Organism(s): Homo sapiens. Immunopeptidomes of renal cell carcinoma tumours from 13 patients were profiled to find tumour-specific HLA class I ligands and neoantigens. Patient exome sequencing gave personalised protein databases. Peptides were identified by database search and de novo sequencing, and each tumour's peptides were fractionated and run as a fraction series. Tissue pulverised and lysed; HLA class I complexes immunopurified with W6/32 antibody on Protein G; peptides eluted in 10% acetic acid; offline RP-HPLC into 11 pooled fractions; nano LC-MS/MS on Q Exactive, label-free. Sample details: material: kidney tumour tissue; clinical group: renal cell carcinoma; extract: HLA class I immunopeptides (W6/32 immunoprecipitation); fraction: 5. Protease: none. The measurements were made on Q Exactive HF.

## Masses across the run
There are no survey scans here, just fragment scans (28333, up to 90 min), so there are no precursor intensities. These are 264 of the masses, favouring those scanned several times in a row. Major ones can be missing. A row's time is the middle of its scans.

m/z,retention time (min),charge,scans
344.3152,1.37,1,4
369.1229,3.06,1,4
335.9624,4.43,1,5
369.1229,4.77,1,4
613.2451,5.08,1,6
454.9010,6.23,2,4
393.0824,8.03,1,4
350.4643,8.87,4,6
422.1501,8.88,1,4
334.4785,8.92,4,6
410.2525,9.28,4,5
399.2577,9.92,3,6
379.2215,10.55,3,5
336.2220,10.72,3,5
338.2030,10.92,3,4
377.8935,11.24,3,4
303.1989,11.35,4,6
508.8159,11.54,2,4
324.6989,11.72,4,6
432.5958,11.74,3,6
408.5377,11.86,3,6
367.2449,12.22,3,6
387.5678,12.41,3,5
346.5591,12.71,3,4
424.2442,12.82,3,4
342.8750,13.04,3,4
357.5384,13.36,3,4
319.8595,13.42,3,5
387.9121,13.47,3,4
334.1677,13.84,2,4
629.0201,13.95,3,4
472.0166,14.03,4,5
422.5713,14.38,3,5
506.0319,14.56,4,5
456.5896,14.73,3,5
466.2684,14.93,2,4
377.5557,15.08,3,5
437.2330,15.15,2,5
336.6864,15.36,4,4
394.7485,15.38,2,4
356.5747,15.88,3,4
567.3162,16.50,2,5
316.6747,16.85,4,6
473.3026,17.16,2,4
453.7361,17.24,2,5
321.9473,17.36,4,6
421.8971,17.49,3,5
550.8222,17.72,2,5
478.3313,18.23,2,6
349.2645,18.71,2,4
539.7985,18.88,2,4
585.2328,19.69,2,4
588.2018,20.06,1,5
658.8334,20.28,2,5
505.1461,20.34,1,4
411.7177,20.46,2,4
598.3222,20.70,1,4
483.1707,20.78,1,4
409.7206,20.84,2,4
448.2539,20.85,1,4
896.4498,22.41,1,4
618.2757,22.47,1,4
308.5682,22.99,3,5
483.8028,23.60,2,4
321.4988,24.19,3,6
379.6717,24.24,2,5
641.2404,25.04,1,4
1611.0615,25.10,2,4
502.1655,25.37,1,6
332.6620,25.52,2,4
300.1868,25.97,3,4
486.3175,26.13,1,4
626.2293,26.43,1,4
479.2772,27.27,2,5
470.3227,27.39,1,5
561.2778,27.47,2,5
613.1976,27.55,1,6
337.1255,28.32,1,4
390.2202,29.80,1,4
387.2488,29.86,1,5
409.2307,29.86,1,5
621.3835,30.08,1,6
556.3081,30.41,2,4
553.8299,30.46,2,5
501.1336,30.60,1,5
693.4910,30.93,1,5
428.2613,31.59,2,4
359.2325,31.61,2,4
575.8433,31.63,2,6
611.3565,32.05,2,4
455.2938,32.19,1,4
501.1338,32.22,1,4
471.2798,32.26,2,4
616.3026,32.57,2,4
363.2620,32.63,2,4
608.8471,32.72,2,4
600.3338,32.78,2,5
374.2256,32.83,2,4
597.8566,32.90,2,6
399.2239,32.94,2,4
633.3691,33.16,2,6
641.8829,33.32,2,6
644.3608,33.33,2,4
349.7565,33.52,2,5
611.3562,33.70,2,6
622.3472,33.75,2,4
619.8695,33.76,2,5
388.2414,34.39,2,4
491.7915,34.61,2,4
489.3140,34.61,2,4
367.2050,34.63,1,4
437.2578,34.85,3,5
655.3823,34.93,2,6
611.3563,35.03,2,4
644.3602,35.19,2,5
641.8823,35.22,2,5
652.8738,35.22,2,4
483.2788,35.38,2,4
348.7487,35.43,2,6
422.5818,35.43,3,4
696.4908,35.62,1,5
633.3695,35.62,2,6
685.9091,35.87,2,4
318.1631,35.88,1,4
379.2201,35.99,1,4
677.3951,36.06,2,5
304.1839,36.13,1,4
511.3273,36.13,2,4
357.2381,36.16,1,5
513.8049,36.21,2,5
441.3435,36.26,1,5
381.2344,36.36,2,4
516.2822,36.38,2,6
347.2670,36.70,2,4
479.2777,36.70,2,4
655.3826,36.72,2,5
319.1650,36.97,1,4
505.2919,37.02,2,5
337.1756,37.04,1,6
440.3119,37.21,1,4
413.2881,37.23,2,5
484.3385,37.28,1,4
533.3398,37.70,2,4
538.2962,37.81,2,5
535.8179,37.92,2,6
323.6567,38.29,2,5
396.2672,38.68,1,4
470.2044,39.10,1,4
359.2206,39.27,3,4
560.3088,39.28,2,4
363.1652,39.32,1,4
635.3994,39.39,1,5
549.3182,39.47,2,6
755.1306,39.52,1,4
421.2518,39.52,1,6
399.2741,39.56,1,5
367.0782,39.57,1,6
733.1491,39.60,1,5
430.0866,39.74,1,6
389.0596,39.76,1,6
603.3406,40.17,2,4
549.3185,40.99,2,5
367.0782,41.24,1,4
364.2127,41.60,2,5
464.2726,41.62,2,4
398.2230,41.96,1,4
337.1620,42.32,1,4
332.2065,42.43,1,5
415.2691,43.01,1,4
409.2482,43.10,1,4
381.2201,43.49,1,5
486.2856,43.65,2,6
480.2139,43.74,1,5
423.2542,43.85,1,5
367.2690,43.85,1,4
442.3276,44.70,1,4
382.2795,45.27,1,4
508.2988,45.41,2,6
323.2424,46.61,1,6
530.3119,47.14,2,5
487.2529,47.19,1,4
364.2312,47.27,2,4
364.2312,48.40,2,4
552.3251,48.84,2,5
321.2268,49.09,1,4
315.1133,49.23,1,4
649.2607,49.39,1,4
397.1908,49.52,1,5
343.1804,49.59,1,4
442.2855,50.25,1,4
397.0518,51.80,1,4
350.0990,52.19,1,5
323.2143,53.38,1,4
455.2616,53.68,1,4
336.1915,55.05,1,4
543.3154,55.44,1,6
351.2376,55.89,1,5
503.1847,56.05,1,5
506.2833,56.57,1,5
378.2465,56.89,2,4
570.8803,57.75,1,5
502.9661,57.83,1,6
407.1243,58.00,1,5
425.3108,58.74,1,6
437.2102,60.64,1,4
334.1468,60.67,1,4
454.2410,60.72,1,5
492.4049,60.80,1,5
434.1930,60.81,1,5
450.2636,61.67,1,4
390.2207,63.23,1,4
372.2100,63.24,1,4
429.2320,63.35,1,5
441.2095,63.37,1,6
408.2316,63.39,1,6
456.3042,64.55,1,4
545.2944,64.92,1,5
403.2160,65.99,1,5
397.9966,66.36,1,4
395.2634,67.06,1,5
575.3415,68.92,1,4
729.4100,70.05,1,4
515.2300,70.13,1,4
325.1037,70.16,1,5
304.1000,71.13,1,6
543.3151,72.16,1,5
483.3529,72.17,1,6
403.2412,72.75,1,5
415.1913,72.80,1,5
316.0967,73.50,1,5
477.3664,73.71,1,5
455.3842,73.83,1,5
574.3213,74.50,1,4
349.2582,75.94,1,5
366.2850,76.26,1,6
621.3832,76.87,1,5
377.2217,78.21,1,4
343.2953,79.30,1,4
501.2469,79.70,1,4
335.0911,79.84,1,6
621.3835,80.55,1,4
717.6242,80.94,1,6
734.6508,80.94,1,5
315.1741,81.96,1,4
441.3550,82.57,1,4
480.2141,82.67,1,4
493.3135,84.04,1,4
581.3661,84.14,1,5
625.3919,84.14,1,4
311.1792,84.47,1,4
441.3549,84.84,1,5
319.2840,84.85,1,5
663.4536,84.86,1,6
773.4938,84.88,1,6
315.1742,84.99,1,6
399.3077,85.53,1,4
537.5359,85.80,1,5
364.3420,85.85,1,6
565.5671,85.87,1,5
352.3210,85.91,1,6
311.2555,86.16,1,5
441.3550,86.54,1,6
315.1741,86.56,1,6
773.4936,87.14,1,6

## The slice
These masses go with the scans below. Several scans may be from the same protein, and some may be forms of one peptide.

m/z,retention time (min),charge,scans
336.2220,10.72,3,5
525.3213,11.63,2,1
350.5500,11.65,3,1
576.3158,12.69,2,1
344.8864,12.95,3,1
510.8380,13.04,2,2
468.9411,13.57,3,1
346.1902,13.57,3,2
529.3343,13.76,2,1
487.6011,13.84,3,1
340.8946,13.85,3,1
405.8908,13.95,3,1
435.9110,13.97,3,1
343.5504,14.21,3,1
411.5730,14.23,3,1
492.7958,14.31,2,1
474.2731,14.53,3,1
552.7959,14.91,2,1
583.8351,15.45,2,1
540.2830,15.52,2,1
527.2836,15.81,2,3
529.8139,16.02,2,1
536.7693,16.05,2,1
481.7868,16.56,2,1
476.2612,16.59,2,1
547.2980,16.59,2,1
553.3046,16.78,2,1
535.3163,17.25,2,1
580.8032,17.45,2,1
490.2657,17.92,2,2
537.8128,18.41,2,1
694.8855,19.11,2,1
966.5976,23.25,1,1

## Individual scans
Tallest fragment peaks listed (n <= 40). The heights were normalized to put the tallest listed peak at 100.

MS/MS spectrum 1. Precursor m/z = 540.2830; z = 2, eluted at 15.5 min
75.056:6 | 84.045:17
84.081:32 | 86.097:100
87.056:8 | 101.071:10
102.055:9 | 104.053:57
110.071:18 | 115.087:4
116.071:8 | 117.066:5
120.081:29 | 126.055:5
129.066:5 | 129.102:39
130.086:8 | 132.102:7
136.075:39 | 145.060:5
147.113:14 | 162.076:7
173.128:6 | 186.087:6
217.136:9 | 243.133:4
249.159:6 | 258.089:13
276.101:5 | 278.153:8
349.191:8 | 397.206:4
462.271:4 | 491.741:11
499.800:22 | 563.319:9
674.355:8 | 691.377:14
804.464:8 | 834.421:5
Matched peaks:
  147.11 y(1) +K
  278.15 y(2) +M
  349.19 y(3) +A
  462.27 y(4) +L
  563.32 y(5) +T
  691.38 y(6) +Q
  804.46 y(7) +I
  145.06 b(2) +GS
  276.10 b(3) +M
  129.10 y(1)-H2O
  130.09 y(1)-NH3
  674.36 y(6)-NH3
  258.09 b(3)-H2O
  117.07 a(2)
  84.05 imm Q-NH3
  84.08 imm K-NH3
  86.10 imm L/I
  101.07 imm Q
  104.05 imm M
Sequence: GSMIQTLAMK, probability 99%

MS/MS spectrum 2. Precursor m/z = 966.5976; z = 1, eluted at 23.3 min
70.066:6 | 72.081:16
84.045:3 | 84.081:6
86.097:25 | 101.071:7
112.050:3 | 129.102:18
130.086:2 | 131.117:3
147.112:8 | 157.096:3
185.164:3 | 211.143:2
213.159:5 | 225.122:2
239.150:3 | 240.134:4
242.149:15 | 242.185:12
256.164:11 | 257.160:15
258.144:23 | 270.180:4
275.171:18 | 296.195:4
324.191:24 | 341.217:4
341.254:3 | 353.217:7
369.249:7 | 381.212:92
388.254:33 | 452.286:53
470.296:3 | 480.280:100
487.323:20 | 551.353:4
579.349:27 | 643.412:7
Matched peaks:
  388.25 y(3) +KQI
  487.32 y(4) +V
  381.21 b(4)
  480.28 b(5) +V
  579.35 b(6) +V
  242.15 y(2)-H2O
  470.30 y(4)-NH3
  353.22 a(4)
  452.29 a(5)
  551.35 a(6)
  257.16 internal-KQ
  70.07 imm P
  72.08 imm V
  84.05 imm Q-NH3
  84.08 imm K-NH3
  86.10 imm L/I
  101.07 imm Q
Sequence: PVPSVVKQI, probability 90%

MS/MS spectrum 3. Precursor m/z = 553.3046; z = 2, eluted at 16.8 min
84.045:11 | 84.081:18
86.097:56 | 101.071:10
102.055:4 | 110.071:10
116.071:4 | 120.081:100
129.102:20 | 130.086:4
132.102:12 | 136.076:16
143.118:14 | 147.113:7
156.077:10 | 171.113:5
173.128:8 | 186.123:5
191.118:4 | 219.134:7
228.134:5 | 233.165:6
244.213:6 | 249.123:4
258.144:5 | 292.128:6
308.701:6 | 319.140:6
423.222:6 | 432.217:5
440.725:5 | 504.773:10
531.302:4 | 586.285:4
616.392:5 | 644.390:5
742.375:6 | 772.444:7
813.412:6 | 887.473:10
Matched peaks:
  132.10 y(1) +I
  219.13 y(2) +S
  531.30 b(4)
  644.39 b(5) +L
  772.44 b(6) +Q
  887.47 b(7) +D
  233.17 a(2)
  616.39 a(5)
  228.13 internal-NL
  84.05 imm Q-NH3
  86.10 imm L/I
  101.07 imm Q
  120.08 imm F
Sequence: FLRNLQDSI, probability 99%

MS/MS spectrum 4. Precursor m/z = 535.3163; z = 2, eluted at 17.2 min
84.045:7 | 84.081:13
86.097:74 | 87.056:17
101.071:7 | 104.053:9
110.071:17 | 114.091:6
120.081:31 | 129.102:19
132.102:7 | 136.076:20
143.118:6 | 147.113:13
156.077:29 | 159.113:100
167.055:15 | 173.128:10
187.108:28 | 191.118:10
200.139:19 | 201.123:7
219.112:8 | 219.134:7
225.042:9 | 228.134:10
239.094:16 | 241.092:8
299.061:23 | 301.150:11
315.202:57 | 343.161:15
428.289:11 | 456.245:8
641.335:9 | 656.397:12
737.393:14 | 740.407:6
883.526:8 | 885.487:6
Matched peaks:
  147.11 y(1) +K
  315.20 y(3) +PA
  428.29 y(4) +L
  656.40 y(6) +DI
  883.53 y(8) +NI
  187.11 b(2) +SV
  301.15 b(3) +N
  129.10 y(1)-H2O
  200.14 y(2)-H2O
  201.12 y(2)-NH3
  159.11 a(2)
  228.13 internal-NI
  343.16 internal-NID
  456.25 internal-NIDI
  84.08 imm K-NH3
  86.10 imm L/I
  87.06 imm N
Sequence: SVNIDILPAK, probability 99%

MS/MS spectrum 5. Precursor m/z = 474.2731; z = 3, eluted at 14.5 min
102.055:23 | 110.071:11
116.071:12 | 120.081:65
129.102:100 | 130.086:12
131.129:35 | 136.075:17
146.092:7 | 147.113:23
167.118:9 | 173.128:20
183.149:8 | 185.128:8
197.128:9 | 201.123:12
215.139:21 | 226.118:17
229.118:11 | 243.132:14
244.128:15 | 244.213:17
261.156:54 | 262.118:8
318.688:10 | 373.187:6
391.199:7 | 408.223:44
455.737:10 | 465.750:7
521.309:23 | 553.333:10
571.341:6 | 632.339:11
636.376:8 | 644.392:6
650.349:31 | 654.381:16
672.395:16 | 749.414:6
Matched peaks:
  147.11 y(1) +K
  261.16 y(2) +N
  408.22 y(3) +F
  521.31 y(4) +I
  650.35 y(5) +E
  749.41 y(6) +V
  571.34 b(5)
  672.40 b(6) +T
  129.10 y(1)-H2O
  130.09 y(1)-NH3
  244.13 y(2)-NH3
  391.20 y(3)-NH3
  632.34 y(5)-H2O
  553.33 b(5)-H2O
  654.38 b(6)-H2O
  644.39 a(6)
  173.13 internal-TV-CO
  201.12 internal-TV
  215.14 internal-LE-CO
  229.12 internal-VE
  243.13 internal-LE
  262.12 internal-FN
  102.06 imm E
  120.08 imm F
Sequence: KVLETTVEIFNK, probability 99%

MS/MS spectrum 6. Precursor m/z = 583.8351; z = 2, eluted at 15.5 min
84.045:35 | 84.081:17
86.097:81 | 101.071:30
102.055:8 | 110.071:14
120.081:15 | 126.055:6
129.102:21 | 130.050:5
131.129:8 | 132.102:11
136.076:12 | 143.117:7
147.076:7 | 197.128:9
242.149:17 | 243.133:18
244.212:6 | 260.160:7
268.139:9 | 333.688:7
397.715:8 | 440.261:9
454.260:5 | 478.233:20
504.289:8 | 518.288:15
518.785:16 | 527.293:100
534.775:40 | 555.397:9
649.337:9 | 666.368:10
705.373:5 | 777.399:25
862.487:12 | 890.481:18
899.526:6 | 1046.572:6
Matched peaks:
  132.10 y(1) +L
  260.16 y(2) +Q
  899.53 y(7)
  268.14 b(2) +[Gln->pyro-Glu]-QR
  666.37 b(5) +LRE
  333.69 b(5) 2+
  397.72 b(6) 2+ +Q
  454.26 b(7) 2+ +L
  518.29 b(8) 2+ +Q
  242.15 y(2)-H2O
  243.13 y(2)-NH3
  649.34 b(5)-NH3
  777.40 b(6)-NH3
  890.48 b(7)-NH3
  84.05 a(1)
  527.29 internal-LREQ
  86.10 imm L/I
  101.07 imm Q
  102.06 imm E
  518.79 b(8) 2+ isotope
Sequence: [Gln->pyro-Glu]-QRLREQLQL, probability 99%

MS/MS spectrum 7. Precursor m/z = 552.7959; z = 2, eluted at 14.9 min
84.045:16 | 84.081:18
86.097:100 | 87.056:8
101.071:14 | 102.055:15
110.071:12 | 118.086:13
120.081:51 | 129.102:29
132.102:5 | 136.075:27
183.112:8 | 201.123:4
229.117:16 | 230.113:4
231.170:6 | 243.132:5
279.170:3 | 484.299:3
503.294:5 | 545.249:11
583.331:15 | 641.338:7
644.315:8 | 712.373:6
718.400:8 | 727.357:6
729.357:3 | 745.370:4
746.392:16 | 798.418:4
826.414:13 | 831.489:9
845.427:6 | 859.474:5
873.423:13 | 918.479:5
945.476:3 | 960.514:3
Matched peaks:
  132.10 y(1) +I
  279.17 y(2) +F
  641.34 b(5)
  712.37 b(6) +A
  826.41 b(7) +N
  798.42 a(7)
  84.05 imm E-H2O
  86.10 imm L/I
  87.06 imm N
  101.07 imm Q
  102.06 imm E
  120.08 imm F
Sequence: RQNIEANFI, probability 90%

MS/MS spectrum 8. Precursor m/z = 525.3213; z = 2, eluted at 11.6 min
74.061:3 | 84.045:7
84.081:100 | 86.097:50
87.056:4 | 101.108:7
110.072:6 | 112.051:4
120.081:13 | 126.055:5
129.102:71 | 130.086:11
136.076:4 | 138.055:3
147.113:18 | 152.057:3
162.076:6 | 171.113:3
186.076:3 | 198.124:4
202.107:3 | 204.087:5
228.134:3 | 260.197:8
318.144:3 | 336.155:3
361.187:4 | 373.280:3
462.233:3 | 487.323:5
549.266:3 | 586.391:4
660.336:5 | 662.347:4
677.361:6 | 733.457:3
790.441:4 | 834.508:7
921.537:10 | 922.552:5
Matched peaks:
  147.11 y(1) +K
  260.20 y(2) +L
  373.28 y(3) +I
  487.32 y(4) +N
  586.39 y(5) +V
  733.46 y(6) +F
  834.51 y(7) +T
  921.54 y(8) +S
  677.36 b(6)
  790.44 b(7) +I
  129.10 y(1)-H2O
  130.09 y(1)-NH3
  198.12 b(2)-H2O
  660.34 b(6)-NH3
  101.11 a(1)
  318.14 internal-STF-H2O
  336.16 internal-STF
  361.19 internal-FVN
  462.23 internal-TFVN
  74.06 imm T
  84.08 imm K-NH3
  86.10 imm L/I
  87.06 imm N
  120.08 imm F
Sequence: KSTFVNILK, probability 99%

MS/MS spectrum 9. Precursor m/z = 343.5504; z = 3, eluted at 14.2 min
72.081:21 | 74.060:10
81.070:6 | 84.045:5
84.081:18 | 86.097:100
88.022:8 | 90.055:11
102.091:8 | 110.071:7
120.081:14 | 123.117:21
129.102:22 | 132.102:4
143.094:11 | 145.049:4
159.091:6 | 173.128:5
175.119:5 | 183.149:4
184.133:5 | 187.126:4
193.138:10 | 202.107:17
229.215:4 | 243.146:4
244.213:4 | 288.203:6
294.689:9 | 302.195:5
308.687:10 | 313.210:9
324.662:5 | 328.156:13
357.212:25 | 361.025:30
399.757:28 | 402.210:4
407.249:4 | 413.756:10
Matched peaks:
  90.06 y(1) +A
  313.21 b(2) +RR
  308.69 b(5) 2+ +FGV
  357.21 b(6) 2+ +P
  413.76 b(7) 2+ +I
  72.08 imm V
  86.10 imm L/I
  120.08 imm F
Sequence: RRFGVPIIA, probability 98%

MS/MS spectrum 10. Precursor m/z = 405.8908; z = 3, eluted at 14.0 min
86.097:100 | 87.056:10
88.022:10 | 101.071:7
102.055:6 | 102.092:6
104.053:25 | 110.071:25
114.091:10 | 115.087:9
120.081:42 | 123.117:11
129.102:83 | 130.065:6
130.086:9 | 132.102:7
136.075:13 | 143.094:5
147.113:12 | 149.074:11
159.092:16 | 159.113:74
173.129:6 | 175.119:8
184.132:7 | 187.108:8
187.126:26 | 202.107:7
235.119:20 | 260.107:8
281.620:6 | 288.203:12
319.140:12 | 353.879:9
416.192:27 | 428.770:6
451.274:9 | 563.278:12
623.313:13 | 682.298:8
Matched peaks:
  319.14 y(2) +HY
  416.19 y(3) +P
  187.11 b(2) +SV
  159.11 a(2)
  235.12 internal-PH
  260.11 internal-MQ
  86.10 imm L/I
  101.07 imm Q
  104.05 imm M
  110.07 imm H
  136.08 imm Y
Sequence: SVMQKIIPHY, probability 85%

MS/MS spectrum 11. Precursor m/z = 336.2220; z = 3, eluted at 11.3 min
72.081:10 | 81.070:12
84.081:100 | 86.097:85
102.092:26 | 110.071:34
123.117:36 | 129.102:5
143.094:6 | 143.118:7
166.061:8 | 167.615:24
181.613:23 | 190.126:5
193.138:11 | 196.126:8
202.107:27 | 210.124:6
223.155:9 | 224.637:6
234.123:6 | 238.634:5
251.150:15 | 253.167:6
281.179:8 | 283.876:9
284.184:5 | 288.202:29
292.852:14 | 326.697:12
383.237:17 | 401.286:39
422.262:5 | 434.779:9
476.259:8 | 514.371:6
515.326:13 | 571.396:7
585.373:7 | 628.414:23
Matched peaks:
  288.20 y(2) +RI
  401.29 y(3) +L
  514.37 y(4) +I
  571.40 y(5) +G
  628.41 y(6) +G
  383.24 y(7) 2+ +H
  190.13 b(3) 2+ +KLH
  181.61 b(3)-NH3 2+
  210.12 b(4)-NH3 2+
  476.26 b(5)-NH3
  238.63 b(5)-NH3 2+
  223.16 internal-LH-CO
  251.15 internal-LH
  84.08 imm K-NH3
  86.10 imm L/I
  110.07 imm H
Sequence: KLHGGILRI, probability 99%

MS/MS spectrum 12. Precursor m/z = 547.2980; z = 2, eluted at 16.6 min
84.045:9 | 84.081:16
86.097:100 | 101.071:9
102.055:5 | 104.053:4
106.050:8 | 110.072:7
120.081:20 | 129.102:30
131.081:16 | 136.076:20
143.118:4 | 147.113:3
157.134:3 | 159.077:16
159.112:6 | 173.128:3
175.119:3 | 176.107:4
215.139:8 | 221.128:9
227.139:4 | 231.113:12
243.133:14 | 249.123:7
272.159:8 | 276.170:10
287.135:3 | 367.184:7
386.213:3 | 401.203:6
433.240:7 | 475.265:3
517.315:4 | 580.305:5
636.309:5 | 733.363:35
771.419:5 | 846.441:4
Matched peaks:
  106.05 y(1) +S
  433.24 y(4) +KQA
  580.31 y(5) +F
  159.08 b(2) +SA
  272.16 b(3) +L
  401.20 b(4) +E
  287.14 y(3)-H2O
  131.08 a(2)
  215.14 internal-LE-CO
  243.13 internal-LE
  276.17 internal-FK
  475.27 internal-FKQA
  517.32 internal-IFKQ
  84.05 imm E-H2O
  84.08 imm K-NH3
  86.10 imm L/I
  101.07 imm Q
  102.06 imm E
  120.08 imm F
Sequence: SALEIFKQAS, probability 99%

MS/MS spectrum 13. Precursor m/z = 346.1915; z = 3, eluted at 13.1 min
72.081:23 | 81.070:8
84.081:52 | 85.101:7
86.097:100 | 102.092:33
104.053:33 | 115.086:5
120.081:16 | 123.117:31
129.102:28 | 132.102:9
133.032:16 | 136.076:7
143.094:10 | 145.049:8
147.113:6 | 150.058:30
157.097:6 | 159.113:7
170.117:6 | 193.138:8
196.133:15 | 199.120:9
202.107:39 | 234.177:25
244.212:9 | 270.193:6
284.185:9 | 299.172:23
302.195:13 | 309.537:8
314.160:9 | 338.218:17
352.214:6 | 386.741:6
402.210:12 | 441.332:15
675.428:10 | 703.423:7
Matched peaks:
  150.06 y(1) +M
  703.42 b(6)
  352.21 b(6) 2+
  675.43 a(6)
  84.08 imm K-NH3
  86.10 imm L/I
  104.05 imm M
  120.08 imm F
Sequence: KARFSIPSM, probability 90%

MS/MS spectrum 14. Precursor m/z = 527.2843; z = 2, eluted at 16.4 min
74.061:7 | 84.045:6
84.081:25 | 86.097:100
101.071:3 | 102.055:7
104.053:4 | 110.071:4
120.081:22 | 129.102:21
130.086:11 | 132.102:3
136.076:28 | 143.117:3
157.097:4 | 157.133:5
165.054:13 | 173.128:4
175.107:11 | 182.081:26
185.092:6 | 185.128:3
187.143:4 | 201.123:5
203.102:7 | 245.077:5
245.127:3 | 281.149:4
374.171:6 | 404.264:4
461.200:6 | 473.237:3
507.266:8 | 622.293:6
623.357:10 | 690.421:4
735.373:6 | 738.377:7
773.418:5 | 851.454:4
Matched peaks:
  182.08 y(1) +Y
  281.15 y(2) +V
  185.13 b(2) +IA
  773.42 b(7)
  157.13 a(2)
  157.10 internal-SP-CO
  185.09 internal-SP
  245.13 internal-PF
  374.17 internal-PFE
  461.20 internal-SPFE
  473.24 internal-PFEV
  84.05 imm E-H2O
  84.08 imm K-NH3
  86.10 imm L/I
  102.06 imm E
  120.08 imm F
  136.08 imm Y
Sequence: IAKSPFEVY, probability 90%

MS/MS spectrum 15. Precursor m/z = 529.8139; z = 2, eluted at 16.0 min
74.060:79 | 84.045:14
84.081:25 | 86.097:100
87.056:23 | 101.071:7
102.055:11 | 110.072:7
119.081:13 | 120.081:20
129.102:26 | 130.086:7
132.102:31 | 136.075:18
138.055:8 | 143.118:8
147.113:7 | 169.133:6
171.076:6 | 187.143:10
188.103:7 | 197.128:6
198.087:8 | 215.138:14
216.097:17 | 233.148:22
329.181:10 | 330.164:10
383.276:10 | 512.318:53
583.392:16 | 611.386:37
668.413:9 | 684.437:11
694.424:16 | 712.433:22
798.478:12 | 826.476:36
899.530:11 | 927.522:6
Matched peaks:
  132.10 y(1) +I
  233.15 y(2) +T
  383.28 b(3) +RLL
  512.32 b(4) +E
  611.39 b(5) +V
  712.43 b(6) +T
  826.48 b(7) +N
  927.52 b(8) +T
  215.14 y(2)-H2O
  329.18 y(3)-H2O
  330.16 y(3)-NH3
  694.42 b(6)-H2O
  583.39 a(5)
  684.44 a(6)
  798.48 a(7)
  899.53 a(8)
  188.10 internal-TN-CO
  198.09 internal-TN-H2O
  216.10 internal-TN
  74.06 imm T
  84.05 imm E-H2O
  86.10 imm L/I
  87.06 imm N
  102.06 imm E
Sequence: RLLEVTNTI, probability 99%

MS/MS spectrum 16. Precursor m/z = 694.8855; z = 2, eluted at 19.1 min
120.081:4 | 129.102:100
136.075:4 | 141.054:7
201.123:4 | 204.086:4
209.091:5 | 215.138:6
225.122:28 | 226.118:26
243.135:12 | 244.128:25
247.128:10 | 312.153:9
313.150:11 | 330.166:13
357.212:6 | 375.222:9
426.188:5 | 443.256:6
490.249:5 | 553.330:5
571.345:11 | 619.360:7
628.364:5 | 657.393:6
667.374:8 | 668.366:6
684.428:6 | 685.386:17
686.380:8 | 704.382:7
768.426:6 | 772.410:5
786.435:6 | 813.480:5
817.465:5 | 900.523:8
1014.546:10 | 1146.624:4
Matched peaks:
  247.13 y(2) +LD
  375.22 y(3) +K
  490.25 y(4) +D
  704.38 y(6) +TL
  817.47 y(7) +L
  1146.62 y(10) +SNK
  243.14 b(2) +[Acetyl]-SL
  330.17 b(3) +S
  685.39 b(6) +NKL
  786.44 b(7) +T
  1014.55 b(9) +LD
  628.36 b(11) 2+ +KL
  357.21 y(3)-H2O
  225.12 b(2)-H2O
  312.15 b(3)-H2O
  667.37 b(6)-H2O
  668.37 b(6)-NH3
  768.43 b(7)-H2O
  619.36 b(11)-H2O 2+
  215.14 a(2)
  657.39 a(6)
  201.12 internal-LS
  244.13 internal-DK
Sequence: [Acetyl]-SLSNKLTLDKLD, probability 99%

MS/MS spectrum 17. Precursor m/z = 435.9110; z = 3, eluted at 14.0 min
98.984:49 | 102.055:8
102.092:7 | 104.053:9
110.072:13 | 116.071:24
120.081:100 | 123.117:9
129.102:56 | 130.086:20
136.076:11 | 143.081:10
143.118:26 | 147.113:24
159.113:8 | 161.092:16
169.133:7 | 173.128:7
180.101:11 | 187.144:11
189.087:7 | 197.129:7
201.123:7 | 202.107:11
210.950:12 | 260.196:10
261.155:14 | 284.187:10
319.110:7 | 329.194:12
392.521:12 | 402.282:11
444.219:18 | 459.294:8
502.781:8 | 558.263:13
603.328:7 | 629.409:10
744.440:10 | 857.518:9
Matched peaks:
  147.11 y(1) +K
  402.28 y(3) +VR
  629.41 y(5) +NI
  744.44 y(6) +D
  857.52 y(7) +L
  502.78 y(8) 2+ +M[Oxidation]
  189.09 b(2) +ST
  129.10 y(1)-H2O
  130.09 y(1)-NH3
  161.09 a(2)
  104.05 imm M
Sequence: STIM[Oxidation]LDNIVRK, probability 99%

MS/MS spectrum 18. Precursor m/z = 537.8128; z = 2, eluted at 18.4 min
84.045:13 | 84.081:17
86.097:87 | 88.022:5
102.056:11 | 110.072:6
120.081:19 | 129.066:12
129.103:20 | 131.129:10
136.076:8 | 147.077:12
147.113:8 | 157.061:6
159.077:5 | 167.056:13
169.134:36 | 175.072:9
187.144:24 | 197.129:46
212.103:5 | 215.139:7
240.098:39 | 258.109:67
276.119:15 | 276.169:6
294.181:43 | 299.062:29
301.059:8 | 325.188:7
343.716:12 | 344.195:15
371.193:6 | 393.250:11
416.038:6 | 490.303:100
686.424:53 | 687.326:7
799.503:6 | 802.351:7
Matched peaks:
  147.11 y(1) +K
  294.18 y(2) +F
  393.25 y(3) +V
  490.30 y(4) +P
  686.42 y(6) +PV
  343.72 y(6) 2+
  799.50 y(7) +L
  175.07 b(2) +SS
  276.12 b(3) +T
  129.10 y(1)-H2O
  276.17 y(2)-H2O
  157.06 b(2)-H2O
  258.11 b(3)-H2O
  371.19 b(4)-H2O
  147.08 a(2)
  169.13 internal-PV-CO
  187.14 internal-TL-CO
  197.13 internal-PV
  215.14 internal-TL
  344.20 internal-PVF
  84.08 imm K-NH3
  86.10 imm L/I
  120.08 imm F
Sequence: SSTLPVPVFK, probability 99%

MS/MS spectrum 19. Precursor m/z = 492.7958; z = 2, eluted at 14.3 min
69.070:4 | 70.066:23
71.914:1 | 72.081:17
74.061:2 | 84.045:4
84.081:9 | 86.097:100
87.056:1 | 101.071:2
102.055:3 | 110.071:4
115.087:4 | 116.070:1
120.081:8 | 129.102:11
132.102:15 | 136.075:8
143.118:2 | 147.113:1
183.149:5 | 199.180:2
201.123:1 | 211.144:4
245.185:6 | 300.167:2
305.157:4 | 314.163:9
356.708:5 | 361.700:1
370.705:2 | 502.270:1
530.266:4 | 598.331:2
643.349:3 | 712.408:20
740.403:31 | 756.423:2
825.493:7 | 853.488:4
Matched peaks:
  132.10 y(1) +I
  245.19 y(2) +I
  530.27 b(5)
  314.16 b(6) 2+ +P
  740.40 b(7) +L
  370.71 b(7) 2+
  853.49 b(8) +I
  305.16 b(6)-H2O 2+
  361.70 b(7)-H2O 2+
  502.27 a(5)
  712.41 a(7)
  825.49 a(8)
  183.15 internal-PL-CO
  211.14 internal-PL
  70.07 imm P
  74.06 imm T
  84.05 imm Q-NH3
  86.10 imm L/I
  101.07 imm Q
Sequence: GQRSTPLII, probability 85%; alternatively SRANTIPII, probability 10%
Another sequence also explains some of the peaks.

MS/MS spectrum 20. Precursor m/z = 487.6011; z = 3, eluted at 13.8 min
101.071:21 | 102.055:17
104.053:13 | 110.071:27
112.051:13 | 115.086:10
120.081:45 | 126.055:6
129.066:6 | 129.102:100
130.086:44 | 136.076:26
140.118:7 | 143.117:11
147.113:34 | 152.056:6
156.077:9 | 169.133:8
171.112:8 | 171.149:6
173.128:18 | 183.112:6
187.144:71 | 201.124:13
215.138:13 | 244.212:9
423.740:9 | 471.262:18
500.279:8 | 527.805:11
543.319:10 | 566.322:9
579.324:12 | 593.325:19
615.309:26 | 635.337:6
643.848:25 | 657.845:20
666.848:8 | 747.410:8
Matched peaks:
  147.11 y(1) +K
  747.41 y(6)
  423.74 y(7) 2+ +V
  500.28 b(4)
  615.31 b(5) +D
  471.26 b(8) 2+ +VAR
  527.81 b(9) 2+ +I
  593.33 b(10) 2+ +M
  657.85 b(11) 2+ +E
  129.10 y(1)-H2O
  130.09 y(1)-NH3
  643.85 y(11)-H2O 2+
  102.06 imm E
  104.05 imm M
Sequence: RTLEDVARIMEK, probability 99%

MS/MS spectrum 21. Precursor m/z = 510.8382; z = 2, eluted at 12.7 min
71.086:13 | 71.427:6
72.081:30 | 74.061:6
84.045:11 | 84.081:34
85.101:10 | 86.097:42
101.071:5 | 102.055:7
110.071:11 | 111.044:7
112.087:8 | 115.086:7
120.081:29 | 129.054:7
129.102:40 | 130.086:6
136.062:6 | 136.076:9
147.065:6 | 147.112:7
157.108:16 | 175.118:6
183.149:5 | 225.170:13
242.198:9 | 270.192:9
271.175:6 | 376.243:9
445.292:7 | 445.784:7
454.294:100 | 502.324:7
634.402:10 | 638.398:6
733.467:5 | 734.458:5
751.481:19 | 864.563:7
Matched peaks: -
Sequence: no peptide assigned

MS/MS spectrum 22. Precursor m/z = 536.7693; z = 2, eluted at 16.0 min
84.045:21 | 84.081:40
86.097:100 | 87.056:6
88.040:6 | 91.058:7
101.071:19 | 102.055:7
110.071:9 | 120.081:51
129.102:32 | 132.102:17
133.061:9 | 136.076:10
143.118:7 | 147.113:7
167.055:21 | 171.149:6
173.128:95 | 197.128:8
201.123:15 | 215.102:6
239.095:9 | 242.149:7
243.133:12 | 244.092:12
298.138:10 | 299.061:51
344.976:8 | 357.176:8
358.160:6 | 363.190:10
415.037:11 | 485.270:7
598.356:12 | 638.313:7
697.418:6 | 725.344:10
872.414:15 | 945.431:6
Matched peaks:
  147.11 y(1) +K
  363.19 y(3) +SE
  638.31 y(5) +FQ
  725.34 y(6) +S
  872.41 y(7) +F
  201.12 b(2) +SI
  129.10 y(1)-H2O
  173.13 a(2)
  84.05 imm E-H2O
  84.08 imm K-NH3
  86.10 imm L/I
  101.07 imm Q
  102.06 imm E
  120.08 imm F
Sequence: SIFSFQSEK, probability 99%

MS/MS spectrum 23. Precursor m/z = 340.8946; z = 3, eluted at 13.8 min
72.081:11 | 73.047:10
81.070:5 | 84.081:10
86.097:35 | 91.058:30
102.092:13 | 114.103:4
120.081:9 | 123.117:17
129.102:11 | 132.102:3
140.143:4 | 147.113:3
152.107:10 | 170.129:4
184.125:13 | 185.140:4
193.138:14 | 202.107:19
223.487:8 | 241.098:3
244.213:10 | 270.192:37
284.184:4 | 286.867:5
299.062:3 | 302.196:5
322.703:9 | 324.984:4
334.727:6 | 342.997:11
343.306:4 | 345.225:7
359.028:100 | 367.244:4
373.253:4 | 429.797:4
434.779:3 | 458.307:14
Matched peaks:
  132.10 y(1) +L
  458.31 y(4) +AVR
  270.19 b(2) +RI
  367.24 b(3) +P
  184.13 b(3) 2+
  72.08 imm V
  86.10 imm L/I
Sequence: RIPPVAVRL, probability 90%

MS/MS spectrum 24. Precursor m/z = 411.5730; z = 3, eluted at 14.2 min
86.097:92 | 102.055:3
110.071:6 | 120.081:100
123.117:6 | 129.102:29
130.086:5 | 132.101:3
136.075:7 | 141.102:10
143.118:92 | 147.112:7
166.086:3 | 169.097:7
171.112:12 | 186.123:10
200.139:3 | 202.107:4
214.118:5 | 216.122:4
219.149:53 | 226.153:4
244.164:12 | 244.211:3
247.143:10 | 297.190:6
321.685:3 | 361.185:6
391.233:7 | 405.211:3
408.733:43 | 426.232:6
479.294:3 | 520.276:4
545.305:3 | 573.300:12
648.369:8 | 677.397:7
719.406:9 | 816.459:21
Matched peaks:
  147.11 y(1) +K
  244.16 y(2) +P
  391.23 y(3) +F
  520.28 y(4) +E
  648.37 y(5) +K
  719.41 y(6) +A
  816.46 y(7) +P
  408.73 y(7) 2+
  171.11 b(2) +GL
  129.10 y(1)-H2O
  130.09 y(1)-NH3
  226.15 y(2)-H2O
  143.12 a(2)
  141.10 internal-PA-CO
  169.10 internal-PA
  200.14 internal-AK
  219.15 internal-FV-CO
  247.14 internal-FV
  297.19 internal-PAK
  405.21 internal-KEF
  426.23 internal-PAKE
  573.30 internal-PAKEF
  86.10 imm L/I
  102.06 imm E
  120.08 imm F
Sequence: GLFVPAKEFPK, probability 99%

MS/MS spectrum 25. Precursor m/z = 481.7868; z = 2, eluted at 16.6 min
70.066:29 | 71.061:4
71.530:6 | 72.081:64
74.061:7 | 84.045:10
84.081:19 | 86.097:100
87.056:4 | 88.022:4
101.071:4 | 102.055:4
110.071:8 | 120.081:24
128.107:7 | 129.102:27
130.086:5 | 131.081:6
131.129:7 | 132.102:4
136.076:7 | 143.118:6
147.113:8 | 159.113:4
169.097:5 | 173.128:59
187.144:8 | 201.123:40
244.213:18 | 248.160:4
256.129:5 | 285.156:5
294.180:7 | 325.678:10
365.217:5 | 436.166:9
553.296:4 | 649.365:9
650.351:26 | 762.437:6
Matched peaks:
  147.11 y(1) +K
  294.18 y(2) +F
  365.22 y(3) +A
  649.37 y(6) +NGL
  201.12 b(2) +VT
  129.10 y(1)-H2O
  130.09 y(1)-NH3
  173.13 a(2)
  285.16 internal-ING
  72.08 imm V
  74.06 imm T
  84.08 imm K-NH3
  86.10 imm L/I
  87.06 imm N
  120.08 imm F
Sequence: VTINGLAFK, probability 95%; alternatively SLIQNLFK, probability 5%
Another sequence also explains some of the peaks.

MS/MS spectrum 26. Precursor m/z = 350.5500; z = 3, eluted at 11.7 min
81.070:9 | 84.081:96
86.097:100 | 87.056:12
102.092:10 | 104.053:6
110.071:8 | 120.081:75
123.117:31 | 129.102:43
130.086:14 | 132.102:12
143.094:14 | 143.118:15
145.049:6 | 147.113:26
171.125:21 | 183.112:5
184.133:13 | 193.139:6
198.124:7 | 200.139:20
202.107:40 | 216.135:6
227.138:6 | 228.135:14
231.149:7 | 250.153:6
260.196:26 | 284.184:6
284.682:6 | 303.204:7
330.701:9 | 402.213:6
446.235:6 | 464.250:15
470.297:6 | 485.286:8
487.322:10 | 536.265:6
Same neutral mass as scan 8, at another charge and at about the same time. The peaks in common include scan 8's y(1), y(2) and y(4).
Matched peaks:
  147.11 y(1) +K
  260.20 y(2) +L
  487.32 y(4) +NI
  216.14 b(2) +KS
  464.25 b(4) +TF
  129.10 y(1)-H2O
  130.09 y(1)-NH3
  470.30 y(4)-NH3
  198.12 b(2)-H2O
  446.24 b(4)-H2O
  84.08 imm K-NH3
  86.10 imm L/I
  87.06 imm N
  120.08 imm F
Sequence: KSTFVNILK, probability 99%

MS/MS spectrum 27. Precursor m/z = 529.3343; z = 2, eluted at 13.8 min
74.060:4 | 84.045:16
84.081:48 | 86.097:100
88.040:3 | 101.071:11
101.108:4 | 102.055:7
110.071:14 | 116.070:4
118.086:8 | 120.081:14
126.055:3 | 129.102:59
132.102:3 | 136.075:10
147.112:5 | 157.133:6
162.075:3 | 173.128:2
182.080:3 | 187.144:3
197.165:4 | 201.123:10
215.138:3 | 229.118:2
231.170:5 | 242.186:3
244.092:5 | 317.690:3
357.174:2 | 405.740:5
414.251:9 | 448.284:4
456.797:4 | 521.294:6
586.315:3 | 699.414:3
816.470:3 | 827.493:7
Matched peaks:
  118.09 y(1) +V
  231.17 y(2) +L
  816.47 y(7)
  242.19 b(2) +KI
  827.49 b(7)
  414.25 b(7) 2+
  405.74 b(7)-NH3 2+
  101.11 a(1)
  357.17 internal-IQD
  74.06 imm T
  84.05 imm Q-NH3
  84.08 imm K-NH3
  86.10 imm L/I
  88.04 imm D
  101.07 imm Q
Sequence: KIKTIQDLV, probability 85%

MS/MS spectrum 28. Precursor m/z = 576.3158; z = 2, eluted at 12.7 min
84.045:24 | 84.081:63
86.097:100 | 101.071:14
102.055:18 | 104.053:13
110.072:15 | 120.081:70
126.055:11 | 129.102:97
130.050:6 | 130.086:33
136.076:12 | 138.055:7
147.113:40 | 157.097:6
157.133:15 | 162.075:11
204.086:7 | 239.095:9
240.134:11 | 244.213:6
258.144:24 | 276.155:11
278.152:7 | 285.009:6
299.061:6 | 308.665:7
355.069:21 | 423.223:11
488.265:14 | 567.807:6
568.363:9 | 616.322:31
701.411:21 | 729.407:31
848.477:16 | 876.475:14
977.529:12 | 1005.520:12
Matched peaks:
  147.11 y(1) +K
  276.16 y(2) +E
  423.22 y(3) +F
  488.27 b(4)
  616.32 b(5) +Q
  308.67 b(5) 2+
  729.41 b(6) +L
  876.48 b(7) +F
  1005.52 b(8) +E
  129.10 y(1)-H2O
  130.09 y(1)-NH3
  258.14 y(2)-H2O
  701.41 a(6)
  848.48 a(7)
  977.53 a(8)
  567.81 parent-NH3 2+
  84.05 imm E-H2O
  84.08 imm K-NH3
  86.10 imm L/I
  101.07 imm Q
  102.06 imm E
  104.05 imm M
  120.08 imm F
Sequence: RTMVQLFEK, probability 99%

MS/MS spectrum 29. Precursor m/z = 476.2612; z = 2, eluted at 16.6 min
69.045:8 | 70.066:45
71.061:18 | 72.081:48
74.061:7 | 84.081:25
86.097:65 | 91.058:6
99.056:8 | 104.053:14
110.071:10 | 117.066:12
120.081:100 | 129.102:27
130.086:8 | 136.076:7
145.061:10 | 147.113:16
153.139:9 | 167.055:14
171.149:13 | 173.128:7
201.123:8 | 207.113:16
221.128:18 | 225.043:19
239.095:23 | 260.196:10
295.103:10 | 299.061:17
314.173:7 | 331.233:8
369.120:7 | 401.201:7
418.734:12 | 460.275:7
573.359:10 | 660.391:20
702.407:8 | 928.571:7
Matched peaks:
  147.11 y(1) +K
  260.20 y(2) +L
  331.23 y(3) +A
  460.28 y(4) +E
  573.36 y(5) +L
  660.39 y(6) +S
  145.06 b(2) +GS
  129.10 y(1)-H2O
  130.09 y(1)-NH3
  117.07 a(2)
  314.17 internal-LEA
  401.20 internal-SLEA
  84.08 imm K-NH3
  86.10 imm L/I
  120.08 imm F
Sequence: GSFSLEALK, probability 99%

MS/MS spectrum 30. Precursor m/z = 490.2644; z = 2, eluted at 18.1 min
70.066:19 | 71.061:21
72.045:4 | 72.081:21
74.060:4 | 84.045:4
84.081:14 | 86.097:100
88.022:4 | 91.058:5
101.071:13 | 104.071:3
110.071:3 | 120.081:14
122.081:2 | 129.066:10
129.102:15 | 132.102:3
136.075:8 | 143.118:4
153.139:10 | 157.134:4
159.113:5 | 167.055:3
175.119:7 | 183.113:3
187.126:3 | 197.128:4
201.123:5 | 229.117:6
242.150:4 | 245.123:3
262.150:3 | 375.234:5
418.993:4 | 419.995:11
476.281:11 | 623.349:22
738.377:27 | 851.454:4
Matched peaks:
  175.12 y(1) +R
  262.15 y(2) +S
  375.23 y(3) +L
  476.28 y(4) +T
  623.35 y(5) +F
  738.38 y(6) +D
  851.45 y(7) +L
  129.07 b(2) +GA
  242.15 b(3) +L
  245.12 y(2)-NH3
  101.07 a(2)
  183.11 internal-LS-H2O
  201.12 internal-LS
  229.12 internal-LD
  74.06 imm T
  86.10 imm L/I
  120.08 imm F
Sequence: GALDFTLSR, probability 99%

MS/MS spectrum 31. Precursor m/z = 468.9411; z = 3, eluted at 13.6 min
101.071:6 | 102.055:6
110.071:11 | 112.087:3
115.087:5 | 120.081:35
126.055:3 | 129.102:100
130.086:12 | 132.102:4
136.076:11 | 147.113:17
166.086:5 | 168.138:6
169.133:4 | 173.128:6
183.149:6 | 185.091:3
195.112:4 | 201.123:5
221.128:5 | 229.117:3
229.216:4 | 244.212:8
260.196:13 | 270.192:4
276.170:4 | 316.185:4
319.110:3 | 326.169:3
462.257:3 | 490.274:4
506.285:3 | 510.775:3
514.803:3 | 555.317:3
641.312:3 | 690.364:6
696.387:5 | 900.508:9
Matched peaks:
  147.11 y(1) +K
  260.20 y(2) +L
  462.26 y(4) +SD
  690.36 y(6) +DL
  900.51 y(8) +PI
  514.80 y(9) 2+ +K
  129.10 y(1)-H2O
  130.09 y(1)-NH3
  506.29 y(9)-NH3 2+
  326.17 internal-PID
  641.31 internal-PIDLSD
  120.08 imm F
Sequence: KTFKPIDLSDLK, probability 98%

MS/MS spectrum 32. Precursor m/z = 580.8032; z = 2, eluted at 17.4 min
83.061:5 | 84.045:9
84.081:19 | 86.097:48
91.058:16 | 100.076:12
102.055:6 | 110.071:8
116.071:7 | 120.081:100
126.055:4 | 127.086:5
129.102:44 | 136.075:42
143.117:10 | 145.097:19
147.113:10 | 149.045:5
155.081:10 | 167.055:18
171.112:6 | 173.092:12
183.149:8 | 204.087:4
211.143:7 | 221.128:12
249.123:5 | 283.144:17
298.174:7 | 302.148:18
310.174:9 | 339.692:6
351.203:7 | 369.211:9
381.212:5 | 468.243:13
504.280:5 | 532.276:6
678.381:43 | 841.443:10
Matched peaks:
  147.11 y(1) +K
  310.17 y(2) +Y
  381.21 y(3) +A
  468.24 y(4) +S
  678.38 y(6) +PL
  339.69 y(6) 2+
  841.44 y(7) +Y
  173.09 b(2) +AT
  129.10 y(1)-H2O
  155.08 b(2)-H2O
  302.15 b(3)-H2O
  145.10 a(2)
  183.15 internal-PL-CO
  211.14 internal-PL
  221.13 internal-TF-CO
  249.12 internal-TF
  298.17 internal-PLS
  369.21 internal-PLSA
  532.28 internal-PLSAY
  84.08 imm K-NH3
  86.10 imm L/I
  120.08 imm F
  136.08 imm Y
Sequence: ATFYPLSAYK, probability 99%

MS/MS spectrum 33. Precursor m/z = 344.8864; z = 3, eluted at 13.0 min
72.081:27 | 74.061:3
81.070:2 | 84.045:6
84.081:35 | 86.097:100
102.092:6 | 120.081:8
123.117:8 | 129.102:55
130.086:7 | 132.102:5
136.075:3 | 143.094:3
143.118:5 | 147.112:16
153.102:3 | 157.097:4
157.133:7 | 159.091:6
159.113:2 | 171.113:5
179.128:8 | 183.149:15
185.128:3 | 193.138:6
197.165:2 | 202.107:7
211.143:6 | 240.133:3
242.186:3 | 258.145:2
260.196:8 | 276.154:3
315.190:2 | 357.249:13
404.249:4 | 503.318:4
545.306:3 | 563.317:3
Matched peaks:
  147.11 y(1) +K
  74.06 y(1) 2+
  260.20 y(2) +L
  357.25 y(3) +P
  179.13 y(3) 2+
  242.19 b(2) +KI
  563.32 b(5) +FSS
  129.10 y(1)-H2O
  130.09 y(1)-NH3
  545.31 b(5)-H2O
  183.15 internal-LP-CO
  211.14 internal-LP
  84.08 imm K-NH3
  86.10 imm L/I
  120.08 imm F
Sequence: KIFSSLPLK, probability 99%

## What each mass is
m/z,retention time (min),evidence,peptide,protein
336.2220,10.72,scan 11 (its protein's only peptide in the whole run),KLHGGILRI,EGLN3 (rests on one peptide)
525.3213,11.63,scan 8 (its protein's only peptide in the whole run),KSTFVNILK,DCK (rests on one peptide)
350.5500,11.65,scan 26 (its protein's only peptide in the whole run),KSTFVNILK,DCK (rests on one peptide)
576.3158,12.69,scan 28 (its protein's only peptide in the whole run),RTMVQLFEK,SRPRA (rests on one peptide)
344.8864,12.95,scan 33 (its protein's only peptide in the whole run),KIFSSLPLK,RESF1 (rests on one peptide)
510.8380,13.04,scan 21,unlabelled,-
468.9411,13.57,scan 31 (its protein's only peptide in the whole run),KTFKPIDLSDLK,MCRIP1 (rests on one peptide)
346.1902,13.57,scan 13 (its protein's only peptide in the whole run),KARFSIPSM,LILRA5 (or a close relative) (rests on one peptide)
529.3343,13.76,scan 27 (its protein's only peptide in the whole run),KIKTIQDLV,SEC63 (rests on one peptide)
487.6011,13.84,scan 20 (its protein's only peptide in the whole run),RTLEDVARIMEK,CCDC8 (rests on one peptide)
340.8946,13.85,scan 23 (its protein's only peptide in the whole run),RIPPVAVRL,CHD4 (rests on one peptide)
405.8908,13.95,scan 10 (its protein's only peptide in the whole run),SVMQKIIPHY,TMEM161B (rests on one peptide)
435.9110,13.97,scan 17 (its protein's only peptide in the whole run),STIM[Oxidation]LDNIVRK,TRIM24 (rests on one peptide)
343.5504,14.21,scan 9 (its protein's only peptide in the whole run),RRFGVPIIA,IMPDH1 (rests on one peptide)
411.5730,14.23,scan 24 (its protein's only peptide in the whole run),GLFVPAKEFPK,THNSL1 (rests on one peptide)
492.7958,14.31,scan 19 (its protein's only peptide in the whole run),GQRSTPLII,FEM1B (rests on one peptide)
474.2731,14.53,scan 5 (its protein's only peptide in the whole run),KVLETTVEIFNK,VPS35 (rests on one peptide)
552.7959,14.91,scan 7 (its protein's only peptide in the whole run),RQNIEANFI,STYX (rests on one peptide)
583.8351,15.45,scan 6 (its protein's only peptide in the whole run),[Gln->pyro-Glu]-QRLREQLQL,PLEC (rests on one peptide)
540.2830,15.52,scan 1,GSMIQTLAMK,ASH1L
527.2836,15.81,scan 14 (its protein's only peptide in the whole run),IAKSPFEVY,FLNA (rests on one peptide)
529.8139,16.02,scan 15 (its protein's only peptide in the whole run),RLLEVTNTI,PARP14 (rests on one peptide)
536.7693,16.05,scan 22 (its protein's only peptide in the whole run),SIFSFQSEK,PEX1 (rests on one peptide)
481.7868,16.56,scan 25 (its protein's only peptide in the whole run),VTINGLAFK,KLRC2 (or a close relative) (rests on one peptide)
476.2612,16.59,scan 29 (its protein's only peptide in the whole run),GSFSLEALK,N4BP2 (rests on one peptide)
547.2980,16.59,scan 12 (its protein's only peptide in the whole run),SALEIFKQAS,TGFBI (rests on one peptide)
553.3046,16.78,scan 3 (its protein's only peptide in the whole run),FLRNLQDSI,MACF1 (rests on one peptide)
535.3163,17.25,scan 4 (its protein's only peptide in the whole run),SVNIDILPAK,NEK4 (rests on one peptide)
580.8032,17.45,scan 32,ATFYPLSAYK,UHMK1
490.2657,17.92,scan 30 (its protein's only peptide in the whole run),GALDFTLSR,SEC16A (rests on one peptide)
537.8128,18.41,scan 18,SSTLPVPVFK,CXCL13
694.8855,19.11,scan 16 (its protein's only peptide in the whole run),[Acetyl]-SLSNKLTLDKLD,PGK1 (rests on one peptide)
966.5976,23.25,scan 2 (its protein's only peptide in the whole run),PVPSVVKQI,RAPH1 (rests on one peptide)